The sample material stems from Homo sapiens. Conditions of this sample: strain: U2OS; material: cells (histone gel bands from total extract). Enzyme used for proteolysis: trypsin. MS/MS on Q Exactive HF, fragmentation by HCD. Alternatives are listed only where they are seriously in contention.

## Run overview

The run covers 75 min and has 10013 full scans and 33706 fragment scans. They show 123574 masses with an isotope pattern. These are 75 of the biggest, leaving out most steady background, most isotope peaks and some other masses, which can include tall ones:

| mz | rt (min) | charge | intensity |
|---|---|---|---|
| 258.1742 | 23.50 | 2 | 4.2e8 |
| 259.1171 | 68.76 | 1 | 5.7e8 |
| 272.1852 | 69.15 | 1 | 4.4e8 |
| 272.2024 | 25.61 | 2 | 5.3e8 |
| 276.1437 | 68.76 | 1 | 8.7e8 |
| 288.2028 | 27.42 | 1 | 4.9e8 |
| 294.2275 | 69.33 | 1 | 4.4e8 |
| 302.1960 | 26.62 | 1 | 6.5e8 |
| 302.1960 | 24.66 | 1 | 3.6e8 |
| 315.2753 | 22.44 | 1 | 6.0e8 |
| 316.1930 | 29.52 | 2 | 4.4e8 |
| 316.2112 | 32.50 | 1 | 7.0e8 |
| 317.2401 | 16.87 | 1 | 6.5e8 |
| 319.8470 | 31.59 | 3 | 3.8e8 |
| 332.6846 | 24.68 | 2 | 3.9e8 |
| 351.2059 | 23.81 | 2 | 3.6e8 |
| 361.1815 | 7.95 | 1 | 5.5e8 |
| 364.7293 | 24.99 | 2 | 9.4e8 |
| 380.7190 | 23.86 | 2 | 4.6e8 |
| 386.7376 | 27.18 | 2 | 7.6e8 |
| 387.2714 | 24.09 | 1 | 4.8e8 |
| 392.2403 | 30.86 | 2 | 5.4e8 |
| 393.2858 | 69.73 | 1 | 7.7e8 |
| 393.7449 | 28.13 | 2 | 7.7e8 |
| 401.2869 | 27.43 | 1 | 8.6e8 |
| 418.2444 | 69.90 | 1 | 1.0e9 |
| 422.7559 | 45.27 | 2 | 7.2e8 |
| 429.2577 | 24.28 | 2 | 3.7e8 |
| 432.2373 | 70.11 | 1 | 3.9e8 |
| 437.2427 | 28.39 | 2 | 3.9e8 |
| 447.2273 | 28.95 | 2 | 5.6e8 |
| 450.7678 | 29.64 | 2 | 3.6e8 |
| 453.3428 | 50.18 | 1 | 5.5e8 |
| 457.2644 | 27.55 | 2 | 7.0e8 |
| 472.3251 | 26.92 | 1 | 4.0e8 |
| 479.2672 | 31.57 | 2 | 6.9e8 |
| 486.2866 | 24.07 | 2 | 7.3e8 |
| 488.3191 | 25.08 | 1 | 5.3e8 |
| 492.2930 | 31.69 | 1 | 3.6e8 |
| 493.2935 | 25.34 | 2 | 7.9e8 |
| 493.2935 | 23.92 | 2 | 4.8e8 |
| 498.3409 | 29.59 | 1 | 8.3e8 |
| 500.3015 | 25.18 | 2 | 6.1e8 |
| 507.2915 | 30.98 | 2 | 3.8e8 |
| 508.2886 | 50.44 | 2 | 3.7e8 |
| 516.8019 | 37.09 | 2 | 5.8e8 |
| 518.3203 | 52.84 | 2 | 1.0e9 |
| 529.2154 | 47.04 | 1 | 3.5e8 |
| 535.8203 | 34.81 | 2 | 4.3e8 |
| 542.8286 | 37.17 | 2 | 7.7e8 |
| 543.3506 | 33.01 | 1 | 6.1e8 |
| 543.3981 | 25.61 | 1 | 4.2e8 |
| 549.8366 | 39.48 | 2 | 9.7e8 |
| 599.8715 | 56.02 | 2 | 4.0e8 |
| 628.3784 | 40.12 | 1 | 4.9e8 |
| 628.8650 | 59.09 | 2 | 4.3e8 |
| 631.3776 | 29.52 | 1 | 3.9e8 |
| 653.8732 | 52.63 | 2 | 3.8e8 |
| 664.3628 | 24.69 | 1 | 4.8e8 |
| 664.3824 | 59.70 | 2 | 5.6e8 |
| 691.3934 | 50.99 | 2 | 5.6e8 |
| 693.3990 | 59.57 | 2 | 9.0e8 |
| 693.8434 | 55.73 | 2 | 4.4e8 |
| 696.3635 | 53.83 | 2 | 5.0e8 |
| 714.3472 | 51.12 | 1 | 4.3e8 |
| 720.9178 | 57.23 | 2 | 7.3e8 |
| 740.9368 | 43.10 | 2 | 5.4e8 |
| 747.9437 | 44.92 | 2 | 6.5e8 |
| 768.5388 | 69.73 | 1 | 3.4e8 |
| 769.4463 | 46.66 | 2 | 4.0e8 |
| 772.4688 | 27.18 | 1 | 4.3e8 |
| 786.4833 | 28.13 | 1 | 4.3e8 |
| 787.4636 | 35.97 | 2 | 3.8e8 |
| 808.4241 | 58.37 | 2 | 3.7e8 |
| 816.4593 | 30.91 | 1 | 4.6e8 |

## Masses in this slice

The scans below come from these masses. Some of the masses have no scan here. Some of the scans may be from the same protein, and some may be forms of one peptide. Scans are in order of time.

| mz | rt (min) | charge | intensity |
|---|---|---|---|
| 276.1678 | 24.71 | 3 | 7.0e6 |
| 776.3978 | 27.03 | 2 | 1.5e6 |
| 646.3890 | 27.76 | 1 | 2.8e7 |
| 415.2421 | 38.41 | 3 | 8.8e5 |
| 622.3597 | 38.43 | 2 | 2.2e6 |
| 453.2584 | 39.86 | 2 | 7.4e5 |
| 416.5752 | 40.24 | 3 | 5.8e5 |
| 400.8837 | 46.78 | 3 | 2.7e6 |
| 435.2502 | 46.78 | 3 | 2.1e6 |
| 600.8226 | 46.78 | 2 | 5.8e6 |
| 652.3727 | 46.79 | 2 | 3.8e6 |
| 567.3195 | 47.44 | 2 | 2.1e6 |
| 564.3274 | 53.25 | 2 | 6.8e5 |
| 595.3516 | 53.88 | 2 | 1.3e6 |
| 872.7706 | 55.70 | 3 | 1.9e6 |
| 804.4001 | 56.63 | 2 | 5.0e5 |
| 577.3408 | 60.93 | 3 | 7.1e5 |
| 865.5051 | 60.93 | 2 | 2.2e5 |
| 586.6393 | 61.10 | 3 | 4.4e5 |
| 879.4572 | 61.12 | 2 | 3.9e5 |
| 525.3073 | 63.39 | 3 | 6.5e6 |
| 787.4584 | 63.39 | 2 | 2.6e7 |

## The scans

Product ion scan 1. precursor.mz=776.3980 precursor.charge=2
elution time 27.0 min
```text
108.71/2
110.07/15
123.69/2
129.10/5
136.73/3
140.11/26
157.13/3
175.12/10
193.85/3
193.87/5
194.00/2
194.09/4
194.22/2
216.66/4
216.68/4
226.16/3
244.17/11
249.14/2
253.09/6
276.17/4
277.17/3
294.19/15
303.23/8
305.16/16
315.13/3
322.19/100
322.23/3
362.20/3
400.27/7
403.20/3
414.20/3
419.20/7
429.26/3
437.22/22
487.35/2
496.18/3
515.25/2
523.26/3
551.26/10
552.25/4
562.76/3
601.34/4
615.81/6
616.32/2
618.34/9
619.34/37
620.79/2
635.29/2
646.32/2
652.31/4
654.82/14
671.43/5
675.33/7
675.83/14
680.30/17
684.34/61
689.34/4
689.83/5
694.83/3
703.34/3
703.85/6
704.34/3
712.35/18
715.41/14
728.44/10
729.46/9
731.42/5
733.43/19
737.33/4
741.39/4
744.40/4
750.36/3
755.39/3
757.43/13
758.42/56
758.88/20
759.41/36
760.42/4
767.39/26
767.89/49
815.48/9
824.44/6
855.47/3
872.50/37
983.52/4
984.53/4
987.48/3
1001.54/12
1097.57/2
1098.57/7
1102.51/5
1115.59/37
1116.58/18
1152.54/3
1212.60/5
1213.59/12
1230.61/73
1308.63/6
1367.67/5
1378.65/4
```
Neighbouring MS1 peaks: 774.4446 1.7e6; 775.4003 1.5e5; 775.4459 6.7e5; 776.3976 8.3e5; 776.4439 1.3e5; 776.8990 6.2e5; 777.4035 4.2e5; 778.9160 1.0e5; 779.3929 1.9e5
Peaks accounted for:
| m/z | ion |
|---|---|
| 322.19 | b(2) |
| 1230.61 | y(11) |
| 684.34 | y(12)++ |
| 767.89 | prec-NH3++ |
| 1115.59 | y(10) |
| 872.50 | y(8) |
| 767.39 | prec-H2O++ |
| 437.22 | b(3) |
| 680.30 | b(5) |
| 305.16 | b(2)-NH3 |
| 294.19 | a(2) |
| 110.07 | Imm-H |
| 675.83 | y(12)-NH3++ |
| 654.82 | b(11)++ |
| 1001.54 | y(9) |
| 1213.59 | y(11)-NH3 |
| 244.17 | y(2) |
| 728.44 | y(6) |
| 551.26 | b(4) |
| 815.48 | y(7) |
| 419.20 | b(3)-H2O |
| 400.27 | y(3) |
| 675.33 | y(12)-H2O++ |
| 1098.57 | y(10)-NH3 |
| 253.09 | int. HD |
| 1308.63 | b(11) |
| 615.81 | y(11)++ |
| 1212.60 | y(11)-H2O |
| 671.43 | y(5) |
| 129.10 | y(1)-H2O |
| 1367.67 | y(12) |
| 984.53 | y(9)-H2O 13C |
| 652.31 | a(5) |
| 737.33 | b(6) |
| 983.52 | y(9)-H2O |
| 496.18 | int. HDNE |
| 157.13 | a(1) |
| 226.16 | y(2)-H2O |
| 523.26 | a(4) |
| 855.47 | y(8)-NH3 |
| 703.34 | b(12)++ |
| 694.83 | b(12)-NH3++ |
| 1152.54 | b(10) |
| 1097.57 | y(10)-H2O |
Best candidate: K(+56.03)HDNEGSGSK(+56.03)RPK
Probability correct: 0.90
Other possibilities: none
Protein: X-ray repair cross-complementing protein 6 (XRCC6, P12956)

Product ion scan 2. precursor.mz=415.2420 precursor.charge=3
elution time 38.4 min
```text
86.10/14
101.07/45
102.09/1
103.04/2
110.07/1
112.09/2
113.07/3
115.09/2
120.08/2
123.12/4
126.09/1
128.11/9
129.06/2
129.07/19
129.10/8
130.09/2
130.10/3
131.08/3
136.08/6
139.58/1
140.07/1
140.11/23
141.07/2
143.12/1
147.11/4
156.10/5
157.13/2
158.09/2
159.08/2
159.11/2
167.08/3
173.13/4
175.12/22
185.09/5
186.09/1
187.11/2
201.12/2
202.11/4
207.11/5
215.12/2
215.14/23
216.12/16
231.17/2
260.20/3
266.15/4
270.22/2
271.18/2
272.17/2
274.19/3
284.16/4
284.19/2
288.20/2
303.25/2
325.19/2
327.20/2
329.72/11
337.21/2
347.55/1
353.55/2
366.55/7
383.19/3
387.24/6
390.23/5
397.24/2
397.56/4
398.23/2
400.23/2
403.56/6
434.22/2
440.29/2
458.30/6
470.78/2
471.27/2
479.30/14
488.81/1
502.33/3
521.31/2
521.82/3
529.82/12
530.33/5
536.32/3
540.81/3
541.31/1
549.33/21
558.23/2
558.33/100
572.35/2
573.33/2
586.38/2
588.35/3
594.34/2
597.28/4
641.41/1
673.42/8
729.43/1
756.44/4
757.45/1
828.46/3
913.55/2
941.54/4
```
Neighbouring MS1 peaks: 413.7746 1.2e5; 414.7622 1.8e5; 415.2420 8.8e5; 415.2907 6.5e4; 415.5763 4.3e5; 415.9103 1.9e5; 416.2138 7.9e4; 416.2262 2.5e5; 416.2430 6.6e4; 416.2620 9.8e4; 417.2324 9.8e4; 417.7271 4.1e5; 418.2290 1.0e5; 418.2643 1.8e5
Peaks accounted for:
| m/z | ion |
|---|---|
| 558.33 | y(9)++ |
| 101.07 | a(2) |
| 215.14 | int. TL |
| 175.12 | y(1) |
| 549.33 | y(9)-H2O++ |
| 129.07 | b(2) |
| 86.10 | Imm-L/I |
| 479.30 | y(7)++ |
| 529.82 | y(8)++ |
| 329.72 | y(5)++ |
| 387.24 | y(6)++ |
| 756.44 | y(6)-NH3 |
| 502.33 | y(4) |
| 131.08 | int. GT-CO |
| 521.31 | y(8)-NH3++ |
| 158.09 | a(3) |
| 112.09 | Imm-R-NH3 |
| 288.20 | y(2) |
| 271.18 | y(2)-NH3 |
| 470.78 | y(7)-NH3++ |
| 159.08 | int. GT |
| 141.07 | int. GT-H2O |
| 641.41 | y(5)-NH3 |
| 186.09 | b(3) |
Best candidate: GAGTK(+56.03)DRTLIR
Probability correct: 0.90
Other possibilities: none
Protein: Annexin A11 (ANXA11, P50995)

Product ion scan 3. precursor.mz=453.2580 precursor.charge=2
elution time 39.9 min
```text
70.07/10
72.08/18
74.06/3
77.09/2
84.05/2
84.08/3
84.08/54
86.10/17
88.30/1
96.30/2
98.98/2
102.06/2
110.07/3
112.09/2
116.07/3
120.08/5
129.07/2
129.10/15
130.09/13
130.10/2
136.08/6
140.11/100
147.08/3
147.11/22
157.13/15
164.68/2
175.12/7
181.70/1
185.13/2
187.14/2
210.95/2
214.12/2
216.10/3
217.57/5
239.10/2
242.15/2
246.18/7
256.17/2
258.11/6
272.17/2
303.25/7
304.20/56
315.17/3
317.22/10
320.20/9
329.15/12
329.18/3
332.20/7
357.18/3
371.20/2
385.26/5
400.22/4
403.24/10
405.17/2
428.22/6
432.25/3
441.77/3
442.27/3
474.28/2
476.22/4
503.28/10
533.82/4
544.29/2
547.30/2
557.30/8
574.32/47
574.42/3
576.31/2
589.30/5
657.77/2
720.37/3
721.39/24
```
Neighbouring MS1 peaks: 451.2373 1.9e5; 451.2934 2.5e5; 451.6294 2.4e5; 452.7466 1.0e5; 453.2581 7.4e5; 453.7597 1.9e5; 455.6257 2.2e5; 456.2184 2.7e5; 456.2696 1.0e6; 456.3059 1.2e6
Peaks accounted for:
| m/z | ion |
|---|---|
| 304.20 | a(2) |
| 84.08 | Imm-K-NH3 |
| 574.32 | y(6) |
| 721.39 | y(7) |
| 147.11 | y(1) |
| 72.08 | Imm-V |
| 157.13 | a(1) |
| 129.10 | y(1)-H2O |
| 130.09 | y(1)-NH3 |
| 329.15 | int. AADA |
| 403.24 | b(3) |
| 317.22 | y(3) |
| 503.28 | y(5) |
| 246.18 | y(2) |
| 332.20 | b(2) |
| 258.11 | int. AAD |
| 120.08 | Imm-F |
| 589.30 | b(5) |
| 432.25 | y(4) |
| 357.18 | int. ADAV |
| 315.17 | b(2)-NH3 |
Best candidate: K(+56.03)FAADAVK
Probability correct: 0.85
Other possibilities: none
Protein: Transaldolase (TALDO1, P37837)

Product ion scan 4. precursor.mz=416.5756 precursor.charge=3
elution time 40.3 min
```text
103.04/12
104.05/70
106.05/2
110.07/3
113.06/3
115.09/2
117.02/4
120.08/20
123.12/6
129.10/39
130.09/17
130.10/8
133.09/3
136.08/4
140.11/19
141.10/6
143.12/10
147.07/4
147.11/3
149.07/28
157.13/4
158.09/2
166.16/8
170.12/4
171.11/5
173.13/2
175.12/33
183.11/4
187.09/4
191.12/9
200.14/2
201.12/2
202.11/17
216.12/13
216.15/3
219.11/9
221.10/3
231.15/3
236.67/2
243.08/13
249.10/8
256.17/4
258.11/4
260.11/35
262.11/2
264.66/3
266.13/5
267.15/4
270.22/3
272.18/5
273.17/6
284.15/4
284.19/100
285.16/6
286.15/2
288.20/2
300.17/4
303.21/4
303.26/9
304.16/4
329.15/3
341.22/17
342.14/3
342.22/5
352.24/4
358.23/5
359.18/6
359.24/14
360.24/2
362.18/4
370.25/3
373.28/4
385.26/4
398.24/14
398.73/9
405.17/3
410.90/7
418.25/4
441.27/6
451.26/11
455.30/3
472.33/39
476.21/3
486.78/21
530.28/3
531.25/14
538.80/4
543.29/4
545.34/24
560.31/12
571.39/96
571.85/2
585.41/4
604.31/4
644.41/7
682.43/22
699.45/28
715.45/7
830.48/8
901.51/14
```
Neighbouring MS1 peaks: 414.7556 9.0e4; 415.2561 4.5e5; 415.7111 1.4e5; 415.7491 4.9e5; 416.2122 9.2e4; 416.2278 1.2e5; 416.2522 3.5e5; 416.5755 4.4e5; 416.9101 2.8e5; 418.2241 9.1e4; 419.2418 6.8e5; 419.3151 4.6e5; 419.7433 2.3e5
Peaks accounted for:
| m/z | ion |
|---|---|
| 175.12 | y(1) |
| 545.34 | y(4) |
| 486.78 | y(9)++ |
| 120.08 | Imm-F |
| 901.51 | y(8) |
| 560.31 | y(10)++ |
| 451.26 | y(8)++ |
| 830.48 | y(7) |
| 644.41 | y(5) |
| 715.45 | y(6) |
| 410.90 | prec-NH3+++ |
| 273.17 | y(4)++ |
| 358.23 | y(6)++ |
| 304.16 | y(2) |
| 418.25 | b(4) |
| 604.31 | b(6) |
| 264.66 | y(4)-NH3++ |
| 158.09 | y(1)-NH3 |
Best candidate: KFAADAVKLER
Probability correct: 0.99
Other possibilities: none
Protein: Transaldolase (TALDO1, P37837)

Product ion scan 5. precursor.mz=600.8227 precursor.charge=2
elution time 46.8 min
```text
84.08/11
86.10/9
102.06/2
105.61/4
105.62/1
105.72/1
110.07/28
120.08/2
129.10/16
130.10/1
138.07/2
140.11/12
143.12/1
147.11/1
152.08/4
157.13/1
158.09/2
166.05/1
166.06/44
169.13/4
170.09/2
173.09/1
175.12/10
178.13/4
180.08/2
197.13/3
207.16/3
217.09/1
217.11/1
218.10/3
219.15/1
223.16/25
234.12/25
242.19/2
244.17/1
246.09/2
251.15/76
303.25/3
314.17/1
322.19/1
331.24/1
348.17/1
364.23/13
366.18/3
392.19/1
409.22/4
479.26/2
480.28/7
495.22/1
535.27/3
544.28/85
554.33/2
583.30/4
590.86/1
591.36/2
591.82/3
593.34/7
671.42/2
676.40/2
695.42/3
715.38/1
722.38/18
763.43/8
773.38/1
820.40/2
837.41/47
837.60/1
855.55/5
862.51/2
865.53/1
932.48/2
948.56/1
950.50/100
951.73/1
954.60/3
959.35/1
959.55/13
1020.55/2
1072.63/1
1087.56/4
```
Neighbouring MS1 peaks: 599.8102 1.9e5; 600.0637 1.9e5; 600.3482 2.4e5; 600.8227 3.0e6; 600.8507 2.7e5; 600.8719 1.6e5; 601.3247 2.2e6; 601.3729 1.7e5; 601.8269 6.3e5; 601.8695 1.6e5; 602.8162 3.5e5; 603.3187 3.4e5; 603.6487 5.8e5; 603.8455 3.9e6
Peaks accounted for:
| m/z | ion |
|---|---|
| 950.50 | y(7) |
| 544.28 | y(8)++ |
| 251.15 | b(2) |
| 837.41 | y(6) |
| 110.07 | Imm-H |
| 223.16 | a(2) |
| 722.38 | y(5) |
| 364.23 | b(3) |
| 175.12 | y(1) |
| 86.10 | Imm-L/I |
| 593.34 | y(4) |
| 409.22 | y(3) |
| 1087.56 | y(8) |
| 366.18 | int. HLD |
| 535.27 | y(8)-H2O++ |
| 591.82 | prec-H2O++ |
| 120.08 | Imm-F |
| 479.26 | b(4) |
| 932.48 | y(7)-H2O |
| 102.06 | Imm-E |
| 158.09 | y(1)-NH3 |
| 322.19 | y(2) |
| 314.17 | int. EK(+56.03) |
| 392.19 | y(3)-NH3 |
| 495.22 | int. HLDE |
Best candidate: IHLDEK(+56.03)SFR
Probability correct: 0.90
Other possibilities: none
Protein: Transaldolase (TALDO1, P37837)

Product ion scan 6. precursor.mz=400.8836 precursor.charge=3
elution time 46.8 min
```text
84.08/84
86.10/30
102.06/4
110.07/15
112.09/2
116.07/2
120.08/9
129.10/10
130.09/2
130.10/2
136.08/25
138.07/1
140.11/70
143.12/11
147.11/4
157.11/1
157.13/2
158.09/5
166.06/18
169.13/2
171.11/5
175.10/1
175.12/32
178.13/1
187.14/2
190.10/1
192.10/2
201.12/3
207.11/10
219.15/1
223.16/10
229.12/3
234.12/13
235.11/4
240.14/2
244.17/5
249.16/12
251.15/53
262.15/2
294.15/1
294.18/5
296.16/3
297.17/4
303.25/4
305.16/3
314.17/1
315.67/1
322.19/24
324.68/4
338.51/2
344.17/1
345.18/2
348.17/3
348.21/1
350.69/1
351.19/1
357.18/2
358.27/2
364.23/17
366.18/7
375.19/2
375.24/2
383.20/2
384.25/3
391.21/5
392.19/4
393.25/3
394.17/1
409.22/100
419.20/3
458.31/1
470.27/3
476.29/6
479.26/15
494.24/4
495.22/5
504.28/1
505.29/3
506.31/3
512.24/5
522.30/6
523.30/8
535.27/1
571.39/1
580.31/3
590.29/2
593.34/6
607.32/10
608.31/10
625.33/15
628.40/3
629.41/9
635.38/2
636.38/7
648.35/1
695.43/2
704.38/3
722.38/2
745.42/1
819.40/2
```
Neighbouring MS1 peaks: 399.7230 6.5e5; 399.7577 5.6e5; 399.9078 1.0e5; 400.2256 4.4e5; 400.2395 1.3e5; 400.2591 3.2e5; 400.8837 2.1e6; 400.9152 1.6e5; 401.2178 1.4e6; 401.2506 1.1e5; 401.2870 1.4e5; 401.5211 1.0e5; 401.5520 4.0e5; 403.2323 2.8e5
The same neutral mass as scan 5, at another charge and at about the same time. The peaks in common include scan 5's b(2), b(3), b(4), y(1), y(2), y(3), y(4) and y(5).
Peaks accounted for:
| m/z | ion |
|---|---|
| 409.22 | y(3) |
| 251.15 | b(2) |
| 175.12 | y(1) |
| 86.10 | Imm-L/I |
| 322.19 | y(2) |
| 364.23 | b(3) |
| 110.07 | Imm-H |
| 479.26 | b(4) |
| 608.31 | b(5) |
| 207.11 | int. SF-CO |
| 223.16 | a(2) |
| 120.08 | Imm-F |
| 366.18 | int. HLD |
| 593.34 | y(4) |
| 158.09 | y(1)-NH3 |
| 391.21 | y(3)-H2O |
| 495.22 | int. HLDE |
| 235.11 | int. SF |
| 102.06 | Imm-E |
| 392.19 | y(3)-NH3 |
| 297.17 | y(4)++ |
| 229.12 | int. LD |
| 296.16 | int. EK(+56.03)-H2O |
| 201.12 | int. LD-CO |
| 580.31 | a(5) |
| 704.38 | y(5)-H2O |
| 305.16 | y(2)-NH3 |
| 590.29 | b(5)-H2O |
| 112.09 | Imm-R-NH3 |
| 819.40 | y(6)-H2O |
| 240.14 | b(4)++ |
| 722.38 | y(5) |
| 157.11 | y(1)-H2O |
| 535.27 | y(8)-H2O++ |
| 314.17 | int. EK(+56.03) |
Best candidate: IHLDEK(+56.03)SFR
Probability correct: 0.90
Other possibilities: none
Protein: Transaldolase (TALDO1, P37837)

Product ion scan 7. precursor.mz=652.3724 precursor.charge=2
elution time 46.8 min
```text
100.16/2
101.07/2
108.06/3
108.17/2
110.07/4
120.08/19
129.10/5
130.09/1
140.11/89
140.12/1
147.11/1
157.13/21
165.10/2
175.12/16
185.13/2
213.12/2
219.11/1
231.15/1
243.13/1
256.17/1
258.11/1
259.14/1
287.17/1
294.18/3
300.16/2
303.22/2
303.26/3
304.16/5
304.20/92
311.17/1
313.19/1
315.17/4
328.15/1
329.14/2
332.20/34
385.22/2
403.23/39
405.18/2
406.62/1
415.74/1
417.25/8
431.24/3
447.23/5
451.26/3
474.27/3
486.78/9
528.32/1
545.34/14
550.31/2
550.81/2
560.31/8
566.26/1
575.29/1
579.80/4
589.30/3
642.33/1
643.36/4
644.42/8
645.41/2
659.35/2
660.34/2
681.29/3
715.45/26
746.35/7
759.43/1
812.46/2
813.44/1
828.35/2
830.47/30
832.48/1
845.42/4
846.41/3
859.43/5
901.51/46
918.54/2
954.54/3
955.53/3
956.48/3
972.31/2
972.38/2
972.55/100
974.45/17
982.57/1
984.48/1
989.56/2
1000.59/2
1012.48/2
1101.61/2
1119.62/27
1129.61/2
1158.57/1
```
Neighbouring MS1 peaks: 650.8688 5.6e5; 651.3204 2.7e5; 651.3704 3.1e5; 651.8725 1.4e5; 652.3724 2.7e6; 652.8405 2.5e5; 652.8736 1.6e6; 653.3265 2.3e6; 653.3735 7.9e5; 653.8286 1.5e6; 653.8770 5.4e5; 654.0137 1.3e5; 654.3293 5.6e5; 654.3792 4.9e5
Compared with scan 4, this peptide measures about 56.03 Da heavier. The peaks in common include that scan's y(2), y(4), y(6), y(7), y(8), y(8)++, y(9)++ and y(10)++. Shifted by that mass: that scan's b(4) to 474.27, b(6) to 660.34.
Peaks accounted for:
| m/z | ion |
|---|---|
| 972.55 | y(9) |
| 304.20 | a(2) |
| 901.51 | y(8) |
| 403.23 | b(3) |
| 332.20 | b(2) |
| 830.47 | y(7) |
| 1119.62 | y(10) |
| 715.45 | y(6) |
| 157.13 | a(1) |
| 120.08 | Imm-F |
| 175.12 | y(1) |
| 545.34 | y(4) |
| 486.78 | y(9)++ |
| 417.25 | y(3) |
| 560.31 | y(10)++ |
| 304.16 | y(2) |
| 315.17 | b(2)-NH3 |
| 451.26 | y(8)++ |
| 589.30 | b(5) |
| 474.27 | b(4) |
| 954.54 | y(9)-H2O |
| 955.53 | y(9)-NH3 |
| 1000.59 | b(9) |
| 385.22 | b(3)-H2O |
| 812.46 | y(7)-H2O |
| 660.34 | b(6) |
| 329.14 | int. AADA |
| 1101.61 | y(10)-H2O |
| 405.18 | int. FAAD |
| 642.33 | b(6)-H2O |
| 528.32 | y(4)-NH3 |
| 415.74 | y(7)++ |
| 982.57 | b(9)-H2O |
| 219.11 | int. FA |
| 258.11 | int. AAD |
Best candidate: K(+56.03)FAADAVKLER
Probability correct: 0.90
Other possibilities: none
Protein: Transaldolase (TALDO1, P37837)

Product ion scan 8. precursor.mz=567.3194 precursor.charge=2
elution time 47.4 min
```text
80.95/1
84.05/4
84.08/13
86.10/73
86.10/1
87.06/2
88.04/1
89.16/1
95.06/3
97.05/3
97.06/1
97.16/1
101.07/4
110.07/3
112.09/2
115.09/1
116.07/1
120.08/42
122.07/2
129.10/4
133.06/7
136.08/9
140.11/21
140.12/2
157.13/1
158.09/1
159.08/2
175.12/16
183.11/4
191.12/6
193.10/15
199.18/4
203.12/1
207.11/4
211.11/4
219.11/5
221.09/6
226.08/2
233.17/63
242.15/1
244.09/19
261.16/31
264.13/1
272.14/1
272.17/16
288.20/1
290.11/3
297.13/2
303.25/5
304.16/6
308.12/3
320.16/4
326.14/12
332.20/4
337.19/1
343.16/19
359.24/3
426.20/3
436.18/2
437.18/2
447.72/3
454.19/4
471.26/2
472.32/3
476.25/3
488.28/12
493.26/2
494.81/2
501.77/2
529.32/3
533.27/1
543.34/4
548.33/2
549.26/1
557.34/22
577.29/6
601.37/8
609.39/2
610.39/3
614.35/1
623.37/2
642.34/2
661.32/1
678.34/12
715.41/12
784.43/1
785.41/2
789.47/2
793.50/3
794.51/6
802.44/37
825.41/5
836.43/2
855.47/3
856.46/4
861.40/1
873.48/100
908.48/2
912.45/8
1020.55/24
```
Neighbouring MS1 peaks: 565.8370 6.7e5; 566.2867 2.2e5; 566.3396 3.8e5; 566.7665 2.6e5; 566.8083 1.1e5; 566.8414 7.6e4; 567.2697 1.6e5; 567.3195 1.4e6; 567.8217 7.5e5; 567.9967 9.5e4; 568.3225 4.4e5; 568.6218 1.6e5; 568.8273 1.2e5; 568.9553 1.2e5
Peaks accounted for:
| m/z | ion |
|---|---|
| 873.48 | y(7) |
| 86.10 | Imm-L/I |
| 233.17 | a(2) |
| 120.08 | Imm-F |
| 802.44 | y(6) |
| 261.16 | b(2) |
| 1020.55 | y(8) |
| 175.12 | y(1) |
| 488.28 | y(3) |
| 715.41 | y(5) |
| 601.37 | y(4) |
| 191.12 | int. FA-CO |
| 304.16 | y(2) |
| 219.11 | int. FA |
| 332.20 | b(3) |
| 856.46 | y(7)-NH3 |
| 84.05 | Imm-E-H2O |
| 855.47 | y(7)-H2O |
| 471.26 | y(3)-NH3 |
| 501.77 | y(8)-H2O++ |
| 159.08 | int. AS |
| 112.09 | Imm-R-NH3 |
| 87.06 | Imm-N |
| 785.41 | y(6)-NH3 |
| 158.09 | y(1)-NH3 |
| 533.27 | b(5) |
| 784.43 | y(6)-H2O |
Best candidate: IFASNLK(+56.03)ER
Probability correct: 0.90
Other possibilities: none
Protein: Bystin (BYSL, Q13895)

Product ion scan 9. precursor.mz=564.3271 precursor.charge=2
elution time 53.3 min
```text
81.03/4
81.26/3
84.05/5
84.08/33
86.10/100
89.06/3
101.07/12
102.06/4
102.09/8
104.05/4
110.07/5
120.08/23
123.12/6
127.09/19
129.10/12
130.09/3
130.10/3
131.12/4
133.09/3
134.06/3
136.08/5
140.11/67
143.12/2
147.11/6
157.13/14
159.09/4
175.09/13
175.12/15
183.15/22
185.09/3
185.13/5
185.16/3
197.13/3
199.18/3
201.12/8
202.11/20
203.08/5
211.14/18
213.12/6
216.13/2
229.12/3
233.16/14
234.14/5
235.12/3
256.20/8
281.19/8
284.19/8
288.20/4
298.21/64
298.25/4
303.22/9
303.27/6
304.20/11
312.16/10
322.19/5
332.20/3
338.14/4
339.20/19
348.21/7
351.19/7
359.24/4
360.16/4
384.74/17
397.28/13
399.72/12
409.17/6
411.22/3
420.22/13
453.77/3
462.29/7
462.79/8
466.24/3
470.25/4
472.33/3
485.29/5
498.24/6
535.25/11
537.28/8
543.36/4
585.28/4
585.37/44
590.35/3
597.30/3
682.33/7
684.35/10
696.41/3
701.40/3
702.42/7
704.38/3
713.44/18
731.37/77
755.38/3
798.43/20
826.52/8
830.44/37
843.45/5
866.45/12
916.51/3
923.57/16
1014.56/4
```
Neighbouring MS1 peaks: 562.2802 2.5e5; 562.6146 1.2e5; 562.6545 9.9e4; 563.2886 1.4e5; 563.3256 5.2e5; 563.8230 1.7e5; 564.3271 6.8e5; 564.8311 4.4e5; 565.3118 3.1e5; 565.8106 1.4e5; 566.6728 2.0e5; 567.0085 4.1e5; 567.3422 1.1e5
Peaks accounted for:
| m/z | ion |
|---|---|
| 86.10 | Imm-L/I |
| 731.37 | y(6) |
| 298.21 | b(2) |
| 830.44 | y(7) |
| 84.08 | Imm-K-NH3 |
| 397.28 | b(3) |
| 420.22 | y(3) |
| 129.10 | y(1)-H2O |
| 535.25 | y(4) |
| 312.16 | int. PVD |
| 281.19 | b(2)-NH3 |
| 498.24 | int. PVDW |
| 147.11 | y(1) |
| 234.14 | y(2) |
| 288.20 | b(5)-H2O++ |
| 159.09 | Imm-W |
| 1014.56 | y(8) |
| 130.09 | y(1)-NH3 |
| 411.22 | int. VPVD |
| 216.13 | y(2)-H2O |
Best candidate: IK(+56.03)VPVDWSK
Probability correct: 0.90
Other possibilities: none
Protein: Plastin-3 (PLS3, P13797)

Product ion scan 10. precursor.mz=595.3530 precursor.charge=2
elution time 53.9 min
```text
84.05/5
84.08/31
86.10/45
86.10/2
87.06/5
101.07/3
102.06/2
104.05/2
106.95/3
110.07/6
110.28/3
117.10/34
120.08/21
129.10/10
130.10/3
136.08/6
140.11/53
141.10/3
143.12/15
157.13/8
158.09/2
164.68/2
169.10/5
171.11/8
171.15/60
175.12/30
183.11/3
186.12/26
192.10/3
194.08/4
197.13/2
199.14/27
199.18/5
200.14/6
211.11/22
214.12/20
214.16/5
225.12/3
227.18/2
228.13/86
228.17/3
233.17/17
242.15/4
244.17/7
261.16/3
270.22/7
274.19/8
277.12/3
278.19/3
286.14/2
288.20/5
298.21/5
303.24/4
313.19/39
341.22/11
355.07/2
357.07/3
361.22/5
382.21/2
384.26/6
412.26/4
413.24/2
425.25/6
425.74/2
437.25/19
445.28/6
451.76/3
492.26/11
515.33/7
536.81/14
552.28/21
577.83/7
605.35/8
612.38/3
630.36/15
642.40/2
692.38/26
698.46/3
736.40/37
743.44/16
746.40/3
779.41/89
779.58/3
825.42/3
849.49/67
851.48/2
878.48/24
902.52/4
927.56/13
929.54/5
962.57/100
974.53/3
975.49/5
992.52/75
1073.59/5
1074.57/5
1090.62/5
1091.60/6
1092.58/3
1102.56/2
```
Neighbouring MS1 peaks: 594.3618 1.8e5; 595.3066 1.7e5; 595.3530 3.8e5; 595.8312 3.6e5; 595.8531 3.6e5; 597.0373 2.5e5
Peaks accounted for:
| m/z | ion |
|---|---|
| 962.57 | y(7) |
| 228.13 | b(2) |
| 849.49 | y(6) |
| 86.10 | Imm-L/I |
| 736.40 | y(5) |
| 175.12 | y(1) |
| 211.11 | b(2)-NH3 |
| 552.28 | y(4) |
| 437.25 | y(3) |
| 536.81 | y(8)-H2O++ |
| 341.22 | b(3) |
| 274.19 | y(2) |
| 136.08 | Imm-Y |
| 200.14 | a(2) |
| 425.25 | y(6)++ |
| 84.05 | Imm-Q-NH3 |
| 1073.59 | y(8)-NH3 |
| 1090.62 | y(8) |
| 101.07 | Imm-Q |
| 158.09 | y(1)-NH3 |
| 413.24 | int. LK(+56.03)D |
Best candidate: VQILK(+56.03)DYVR
Probability correct: 0.90
Other possibilities: none
Protein: ATP-citrate synthase (ACLY, P53396)

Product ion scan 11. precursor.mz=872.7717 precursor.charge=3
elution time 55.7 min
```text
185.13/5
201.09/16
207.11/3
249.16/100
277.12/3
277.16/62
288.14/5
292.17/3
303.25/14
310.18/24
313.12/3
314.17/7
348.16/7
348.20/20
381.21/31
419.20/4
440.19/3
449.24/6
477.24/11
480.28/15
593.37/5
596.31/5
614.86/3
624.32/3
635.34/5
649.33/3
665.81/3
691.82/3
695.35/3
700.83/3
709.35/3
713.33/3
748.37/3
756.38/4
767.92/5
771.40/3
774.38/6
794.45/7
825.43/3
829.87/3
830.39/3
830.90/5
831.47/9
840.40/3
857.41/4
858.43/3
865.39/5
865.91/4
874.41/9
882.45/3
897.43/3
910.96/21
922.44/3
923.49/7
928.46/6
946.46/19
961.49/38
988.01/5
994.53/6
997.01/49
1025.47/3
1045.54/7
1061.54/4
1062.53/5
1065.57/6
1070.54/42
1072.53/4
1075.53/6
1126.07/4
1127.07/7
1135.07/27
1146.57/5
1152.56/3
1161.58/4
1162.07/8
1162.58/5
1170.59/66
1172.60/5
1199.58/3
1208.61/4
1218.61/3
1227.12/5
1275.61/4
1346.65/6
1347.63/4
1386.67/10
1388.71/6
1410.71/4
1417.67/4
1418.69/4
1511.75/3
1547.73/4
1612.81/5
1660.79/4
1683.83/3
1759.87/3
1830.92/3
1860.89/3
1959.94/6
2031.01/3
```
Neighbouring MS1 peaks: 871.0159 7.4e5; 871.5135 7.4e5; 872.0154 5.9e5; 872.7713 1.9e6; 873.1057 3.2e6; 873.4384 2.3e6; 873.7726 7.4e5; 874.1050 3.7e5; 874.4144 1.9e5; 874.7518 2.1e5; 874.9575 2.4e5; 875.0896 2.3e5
Peaks accounted for:
| m/z | ion |
|---|---|
| 249.16 | a(2) |
| 1170.59 | y(21)++ |
| 277.16 | b(2) |
| 997.01 | y(18)++ |
| 1070.54 | y(19)++ |
| 961.49 | y(17)++ |
| 381.21 | y(3) |
| 1135.07 | y(20)++ |
| 310.18 | y(2) |
| 910.96 | y(16)++ |
| 348.20 | b(3) |
| 201.09 | int. AE |
| 480.28 | y(4) |
| 477.24 | b(4) |
| 1162.07 | y(21)-NH3++ |
| 348.16 | int. AEF |
| 794.45 | y(7) |
| 314.17 | int. K(+56.03)E |
| 923.49 | y(8) |
| 994.53 | y(9) |
| 449.24 | a(4) |
| 1065.57 | y(10) |
| 767.92 | y(13)++ |
| 185.13 | int. LA |
| 988.01 | y(18)-H2O++ |
| 593.37 | y(5) |
| 1227.12 | y(22)++ |
| 1061.54 | y(19)-H2O++ |
| 1161.58 | y(21)-H2O++ |
| 1126.07 | y(20)-H2O++ |
| 419.20 | int. AEFA |
| 825.43 | y(14)++ |
| 882.45 | y(15)++ |
| 695.35 | b(6) |
| 277.12 | int. EF |
| 1218.61 | y(22)-NH3++ |
| 292.17 | y(2)-H2O |
Best candidate: YLAEFATGNDRK(+56.03)EAAENSLVAYK
Probability correct: 0.90
Other possibilities: none
Protein: 14-3-3 protein epsilon (YWHAE, P62258)

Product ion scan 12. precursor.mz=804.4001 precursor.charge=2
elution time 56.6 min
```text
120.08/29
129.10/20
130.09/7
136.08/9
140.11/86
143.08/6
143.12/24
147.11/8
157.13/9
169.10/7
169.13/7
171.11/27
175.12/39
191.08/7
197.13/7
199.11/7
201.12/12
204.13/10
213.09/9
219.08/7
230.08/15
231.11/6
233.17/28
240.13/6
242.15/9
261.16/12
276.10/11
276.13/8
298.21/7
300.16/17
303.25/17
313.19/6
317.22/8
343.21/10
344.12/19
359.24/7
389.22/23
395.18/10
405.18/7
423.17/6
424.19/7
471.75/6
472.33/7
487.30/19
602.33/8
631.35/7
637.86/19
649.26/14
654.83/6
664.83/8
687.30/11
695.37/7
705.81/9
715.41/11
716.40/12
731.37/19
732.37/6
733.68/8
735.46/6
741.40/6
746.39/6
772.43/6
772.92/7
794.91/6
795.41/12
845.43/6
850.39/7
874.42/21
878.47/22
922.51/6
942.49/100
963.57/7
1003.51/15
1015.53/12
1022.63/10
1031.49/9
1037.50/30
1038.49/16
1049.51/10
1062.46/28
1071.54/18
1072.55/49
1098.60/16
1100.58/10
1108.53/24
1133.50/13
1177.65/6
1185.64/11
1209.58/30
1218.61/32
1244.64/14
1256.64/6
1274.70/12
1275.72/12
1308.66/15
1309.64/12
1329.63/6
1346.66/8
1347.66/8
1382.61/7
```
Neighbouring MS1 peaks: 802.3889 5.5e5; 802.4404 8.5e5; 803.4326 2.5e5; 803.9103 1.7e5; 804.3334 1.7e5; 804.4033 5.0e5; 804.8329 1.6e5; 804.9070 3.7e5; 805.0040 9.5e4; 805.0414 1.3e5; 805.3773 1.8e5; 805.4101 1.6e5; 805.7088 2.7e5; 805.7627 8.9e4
Peaks accounted for:
| m/z | ion |
|---|---|
| 1072.55 | y(8) |
| 175.12 | y(1) |
| 120.08 | Imm-F |
| 878.47 | y(6) |
| 487.30 | y(3) |
| 1015.53 | y(7) |
| 795.41 | prec-H2O++ |
| 276.10 | b(3) |
| 715.41 | y(5) |
| 1185.64 | y(9) |
| 395.18 | a(4) |
| 136.08 | Imm-Y |
| 602.33 | y(4) |
| 359.24 | y(2) |
| 219.08 | b(2) |
| 695.37 | y(11)++ |
| 191.08 | a(2) |
| 423.17 | b(4) |
Best candidate: SMGFIGHYLDQK(+56.03)R
Probability correct: 0.90
Other possibilities: none
Protein: ATP-citrate synthase (ACLY, P53396)

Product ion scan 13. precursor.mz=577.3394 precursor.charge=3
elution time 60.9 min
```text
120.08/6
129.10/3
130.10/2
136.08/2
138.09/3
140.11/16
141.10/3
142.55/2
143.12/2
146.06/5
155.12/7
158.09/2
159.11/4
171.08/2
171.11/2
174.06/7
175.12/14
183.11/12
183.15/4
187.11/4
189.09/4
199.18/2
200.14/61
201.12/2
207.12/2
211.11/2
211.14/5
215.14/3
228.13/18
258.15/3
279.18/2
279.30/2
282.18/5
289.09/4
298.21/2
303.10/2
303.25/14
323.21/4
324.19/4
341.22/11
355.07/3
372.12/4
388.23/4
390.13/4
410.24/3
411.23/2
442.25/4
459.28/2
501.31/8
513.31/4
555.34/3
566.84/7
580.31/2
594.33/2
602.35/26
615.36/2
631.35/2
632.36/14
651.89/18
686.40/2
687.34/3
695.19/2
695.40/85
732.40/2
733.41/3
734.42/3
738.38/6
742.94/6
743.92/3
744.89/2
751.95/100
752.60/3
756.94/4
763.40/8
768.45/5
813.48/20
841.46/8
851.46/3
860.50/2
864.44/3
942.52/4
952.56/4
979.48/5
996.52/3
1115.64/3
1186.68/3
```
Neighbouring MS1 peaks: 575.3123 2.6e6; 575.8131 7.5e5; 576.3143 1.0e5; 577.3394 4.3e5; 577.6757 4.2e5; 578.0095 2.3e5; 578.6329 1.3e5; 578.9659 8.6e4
Peaks accounted for:
| m/z | ion |
|---|---|
| 751.95 | y(13)++ |
| 695.40 | y(12)++ |
| 200.14 | a(2) |
| 602.35 | y(10)++ |
| 651.89 | y(11)++ |
| 228.13 | b(2) |
| 175.12 | y(1) |
| 183.11 | int. LS-H2O |
| 341.22 | b(3) |
| 566.84 | y(9)++ |
| 742.94 | y(13)-H2O++ |
| 768.45 | y(7)-NH3 |
| 323.21 | b(3)-H2O |
| 159.11 | int. SV-CO |
| 952.56 | y(8)-NH3 |
| 187.11 | int. SV |
| 442.25 | y(4)-NH3 |
| 324.19 | b(3)-NH3 |
| 258.15 | int. SVA |
| 555.34 | y(5)-NH3 |
| 1115.64 | y(9)-NH3 |
| 1186.68 | y(10)-NH3 |
| 410.24 | b(4)-H2O |
| 686.40 | y(12)-H2O++ |
| 201.12 | int. LS |
| 136.08 | Imm-Y |
| 171.11 | int. VA |
| 158.09 | y(1)-NH3 |
| 411.23 | b(4)-NH3 |
| 143.12 | int. VA-CO |
| 211.11 | b(2)-NH3 |
| 459.28 | y(4) |
Best candidate: NLLSVAYK(+56.03)NVIGARR
Probability correct: 0.90
Other possibilities: none
Protein: 14-3-3 protein epsilon (YWHAE, P62258)

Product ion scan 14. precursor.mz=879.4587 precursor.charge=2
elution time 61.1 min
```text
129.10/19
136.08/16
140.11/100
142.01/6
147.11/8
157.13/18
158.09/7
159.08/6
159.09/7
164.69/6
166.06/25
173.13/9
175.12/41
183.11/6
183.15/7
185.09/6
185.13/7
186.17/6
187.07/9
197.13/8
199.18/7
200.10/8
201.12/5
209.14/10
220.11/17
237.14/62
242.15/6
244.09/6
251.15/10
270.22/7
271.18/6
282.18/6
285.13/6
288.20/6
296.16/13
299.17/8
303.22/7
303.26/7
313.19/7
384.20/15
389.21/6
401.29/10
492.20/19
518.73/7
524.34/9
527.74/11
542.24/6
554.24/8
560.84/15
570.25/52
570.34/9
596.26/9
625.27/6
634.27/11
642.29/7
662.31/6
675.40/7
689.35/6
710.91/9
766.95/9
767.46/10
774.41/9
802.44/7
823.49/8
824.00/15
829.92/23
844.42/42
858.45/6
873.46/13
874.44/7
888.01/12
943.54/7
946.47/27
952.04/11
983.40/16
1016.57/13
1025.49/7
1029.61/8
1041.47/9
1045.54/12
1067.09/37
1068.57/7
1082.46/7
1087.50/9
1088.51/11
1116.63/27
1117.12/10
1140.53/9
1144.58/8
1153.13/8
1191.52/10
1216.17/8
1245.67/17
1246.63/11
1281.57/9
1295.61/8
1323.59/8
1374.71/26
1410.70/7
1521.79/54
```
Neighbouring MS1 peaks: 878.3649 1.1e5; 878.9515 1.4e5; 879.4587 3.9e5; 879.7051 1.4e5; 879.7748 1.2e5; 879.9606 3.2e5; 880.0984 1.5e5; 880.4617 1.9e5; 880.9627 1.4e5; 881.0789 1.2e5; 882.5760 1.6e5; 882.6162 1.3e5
Peaks accounted for:
| m/z | ion |
|---|---|
| 237.14 | b(2) |
| 1521.79 | y(12) |
| 175.12 | y(1) |
| 1116.63 | y(9) |
| 1374.71 | y(11) |
| 829.92 | y(13)++ |
| 1245.67 | y(10) |
| 384.20 | b(3) |
| 209.14 | a(2) |
| 401.29 | y(3) |
| 1029.61 | y(8) |
| 642.29 | b(5) |
| 158.09 | y(1)-NH3 |
| 288.20 | y(2) |
| 271.18 | y(2)-NH3 |
Best candidate: VHFEESSK(+56.03)LEDLLR
Probability correct: 0.90
Other possibilities: none
Protein: X-ray repair cross-complementing protein 6 (XRCC6, P12956)

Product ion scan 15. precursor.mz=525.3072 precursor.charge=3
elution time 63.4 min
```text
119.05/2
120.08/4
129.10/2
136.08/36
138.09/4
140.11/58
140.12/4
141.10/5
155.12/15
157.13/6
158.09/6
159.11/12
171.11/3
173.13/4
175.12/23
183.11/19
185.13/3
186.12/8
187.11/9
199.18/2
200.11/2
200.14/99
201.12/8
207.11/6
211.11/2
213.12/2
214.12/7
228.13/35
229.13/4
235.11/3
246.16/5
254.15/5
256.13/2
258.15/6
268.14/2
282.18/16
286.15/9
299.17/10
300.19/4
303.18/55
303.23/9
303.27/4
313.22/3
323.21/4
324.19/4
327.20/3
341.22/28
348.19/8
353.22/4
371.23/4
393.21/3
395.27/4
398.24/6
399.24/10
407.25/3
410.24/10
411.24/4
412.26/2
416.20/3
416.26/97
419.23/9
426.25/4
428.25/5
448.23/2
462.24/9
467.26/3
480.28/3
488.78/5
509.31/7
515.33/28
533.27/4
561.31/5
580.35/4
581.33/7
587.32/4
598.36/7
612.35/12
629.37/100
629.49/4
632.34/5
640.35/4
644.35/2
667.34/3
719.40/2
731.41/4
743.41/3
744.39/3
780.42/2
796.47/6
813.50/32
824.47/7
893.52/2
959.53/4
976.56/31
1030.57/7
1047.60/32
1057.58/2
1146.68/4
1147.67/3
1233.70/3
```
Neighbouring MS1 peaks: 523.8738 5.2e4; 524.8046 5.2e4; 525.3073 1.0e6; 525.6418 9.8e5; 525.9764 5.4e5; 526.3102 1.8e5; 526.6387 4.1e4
Against scan 13, this peptide measures about 156.10 Da lighter. Shared peaks include scan 13's b(2), b(3) and y(1). Shifted by that mass, divided by the ion's charge: scan 13's y(4) to 303.18 (y(3) here), y(9)++ to 488.78 (y(8)++ here).
Peaks accounted for:
| m/z | ion |
|---|---|
| 629.37 | y(6) |
| 200.14 | a(2) |
| 416.26 | y(4) |
| 303.18 | y(3) |
| 136.08 | Imm-Y |
| 228.13 | b(2) |
| 813.50 | y(7) |
| 1047.60 | y(9) |
| 976.56 | y(8) |
| 341.22 | b(3) |
| 515.33 | y(5) |
| 175.12 | y(1) |
| 183.11 | int. LS-H2O |
| 282.18 | int. LSV-H2O |
| 159.11 | int. SV-CO |
| 612.35 | y(6)-NH3 |
| 410.24 | b(4)-H2O |
| 399.24 | y(4)-NH3 |
| 299.17 | int. K(+56.03)N |
| 187.11 | int. SV |
| 419.23 | int. AYK(+56.03) |
| 462.24 | int. YK(+56.03)N |
| 286.15 | y(3)-NH3 |
| 348.19 | int. YK(+56.03) |
| 186.12 | int. NV-CO |
| 201.12 | int. LS |
| 509.31 | b(5)-H2O |
| 581.33 | b(6)-NH3 |
| 1030.57 | y(9)-NH3 |
| 598.36 | b(6) |
| 214.12 | int. NV |
| 796.47 | y(7)-NH3 |
| 207.11 | int. AY-CO |
| 158.09 | y(1)-NH3 |
| 398.24 | int. K(+56.03)NV |
| 258.15 | int. SVA |
| 488.78 | y(8)++ |
| 428.25 | b(4) |
| 246.16 | y(2) |
| 580.35 | b(6)-H2O |
| 300.19 | int. LSV |
| 323.21 | b(3)-H2O |
| 959.53 | y(8)-NH3 |
| 371.23 | int. LSVA |
| 533.27 | int. AYK(+56.03)N |
| 173.13 | int. LS-CO |
| 1233.70 | y(11) |
| 480.28 | y(8)-NH3++ |
| 407.25 | y(7)++ |
| 171.11 | int. VA |
| 327.20 | int. NVI |
| 235.11 | int. AY |
| 313.22 | a(3) |
| 743.41 | b(7)-H2O |
| 211.11 | b(2)-NH3 |
Best candidate: NLLSVAYK(+56.03)NVIGAR
Probability correct: 0.90
Other possibilities: none
Protein: 14-3-3 protein epsilon (YWHAE, P62258)

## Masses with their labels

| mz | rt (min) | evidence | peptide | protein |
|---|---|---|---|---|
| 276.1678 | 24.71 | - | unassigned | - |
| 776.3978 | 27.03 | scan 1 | K(+56.03)HDNEGSGSK(+56.03)RPK | XRCC6 |
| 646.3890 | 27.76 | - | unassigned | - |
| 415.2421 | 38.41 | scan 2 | GAGTK(+56.03)DRTLIR | ANXA11 |
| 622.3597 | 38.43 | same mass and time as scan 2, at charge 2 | GAGTK(+56.03)DRTLIR | ANXA11 |
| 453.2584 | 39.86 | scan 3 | K(+56.03)FAADAVK | TALDO1 |
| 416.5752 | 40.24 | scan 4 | KFAADAVKLER | TALDO1 |
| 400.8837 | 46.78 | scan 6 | IHLDEK(+56.03)SFR | TALDO1 |
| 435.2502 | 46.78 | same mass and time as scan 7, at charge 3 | K(+56.03)FAADAVKLER | TALDO1 |
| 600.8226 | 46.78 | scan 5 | IHLDEK(+56.03)SFR | TALDO1 |
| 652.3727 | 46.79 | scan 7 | K(+56.03)FAADAVKLER | TALDO1 |
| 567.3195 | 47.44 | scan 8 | IFASNLK(+56.03)ER | BYSL |
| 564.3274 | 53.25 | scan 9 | IK(+56.03)VPVDWSK | PLS3 |
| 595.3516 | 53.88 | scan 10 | VQILK(+56.03)DYVR | ACLY |
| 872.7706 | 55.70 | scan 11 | YLAEFATGNDRK(+56.03)EAAENSLVAYK | YWHAE |
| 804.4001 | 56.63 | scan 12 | SMGFIGHYLDQK(+56.03)R | ACLY |
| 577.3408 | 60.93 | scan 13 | NLLSVAYK(+56.03)NVIGARR | YWHAE |
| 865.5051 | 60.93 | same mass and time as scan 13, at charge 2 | NLLSVAYK(+56.03)NVIGARR | YWHAE |
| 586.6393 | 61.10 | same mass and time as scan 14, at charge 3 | VHFEESSK(+56.03)LEDLLR | XRCC6 |
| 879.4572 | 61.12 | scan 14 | VHFEESSK(+56.03)LEDLLR | XRCC6 |
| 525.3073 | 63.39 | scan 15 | NLLSVAYK(+56.03)NVIGAR | YWHAE |
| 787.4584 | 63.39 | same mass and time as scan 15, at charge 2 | NLLSVAYK(+56.03)NVIGAR | YWHAE |

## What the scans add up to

- Scans 1 and 14: 2 peptides of X-ray repair cross-complementing protein 6 (XRCC6, P12956). These scans cover residues 231-244 and 544-556 of its 609 residues.
- Scans 3, 4, 5, 6 and 7: 3 peptides of Transaldolase (TALDO1, P37837). These scans cover residues 287-295 and 314-324 of its 337 residues.
- Scans 10 and 12: 2 peptides of ATP-citrate synthase (ACLY, P53396). These scans cover residues 987-995 and 1066-1078 of its 1101 residues.
- Scans 11, 13 and 15: 3 peptides of 14-3-3 protein epsilon (YWHAE, P62258). These scans cover residues 43-57 and 131-153 of its 255 residues.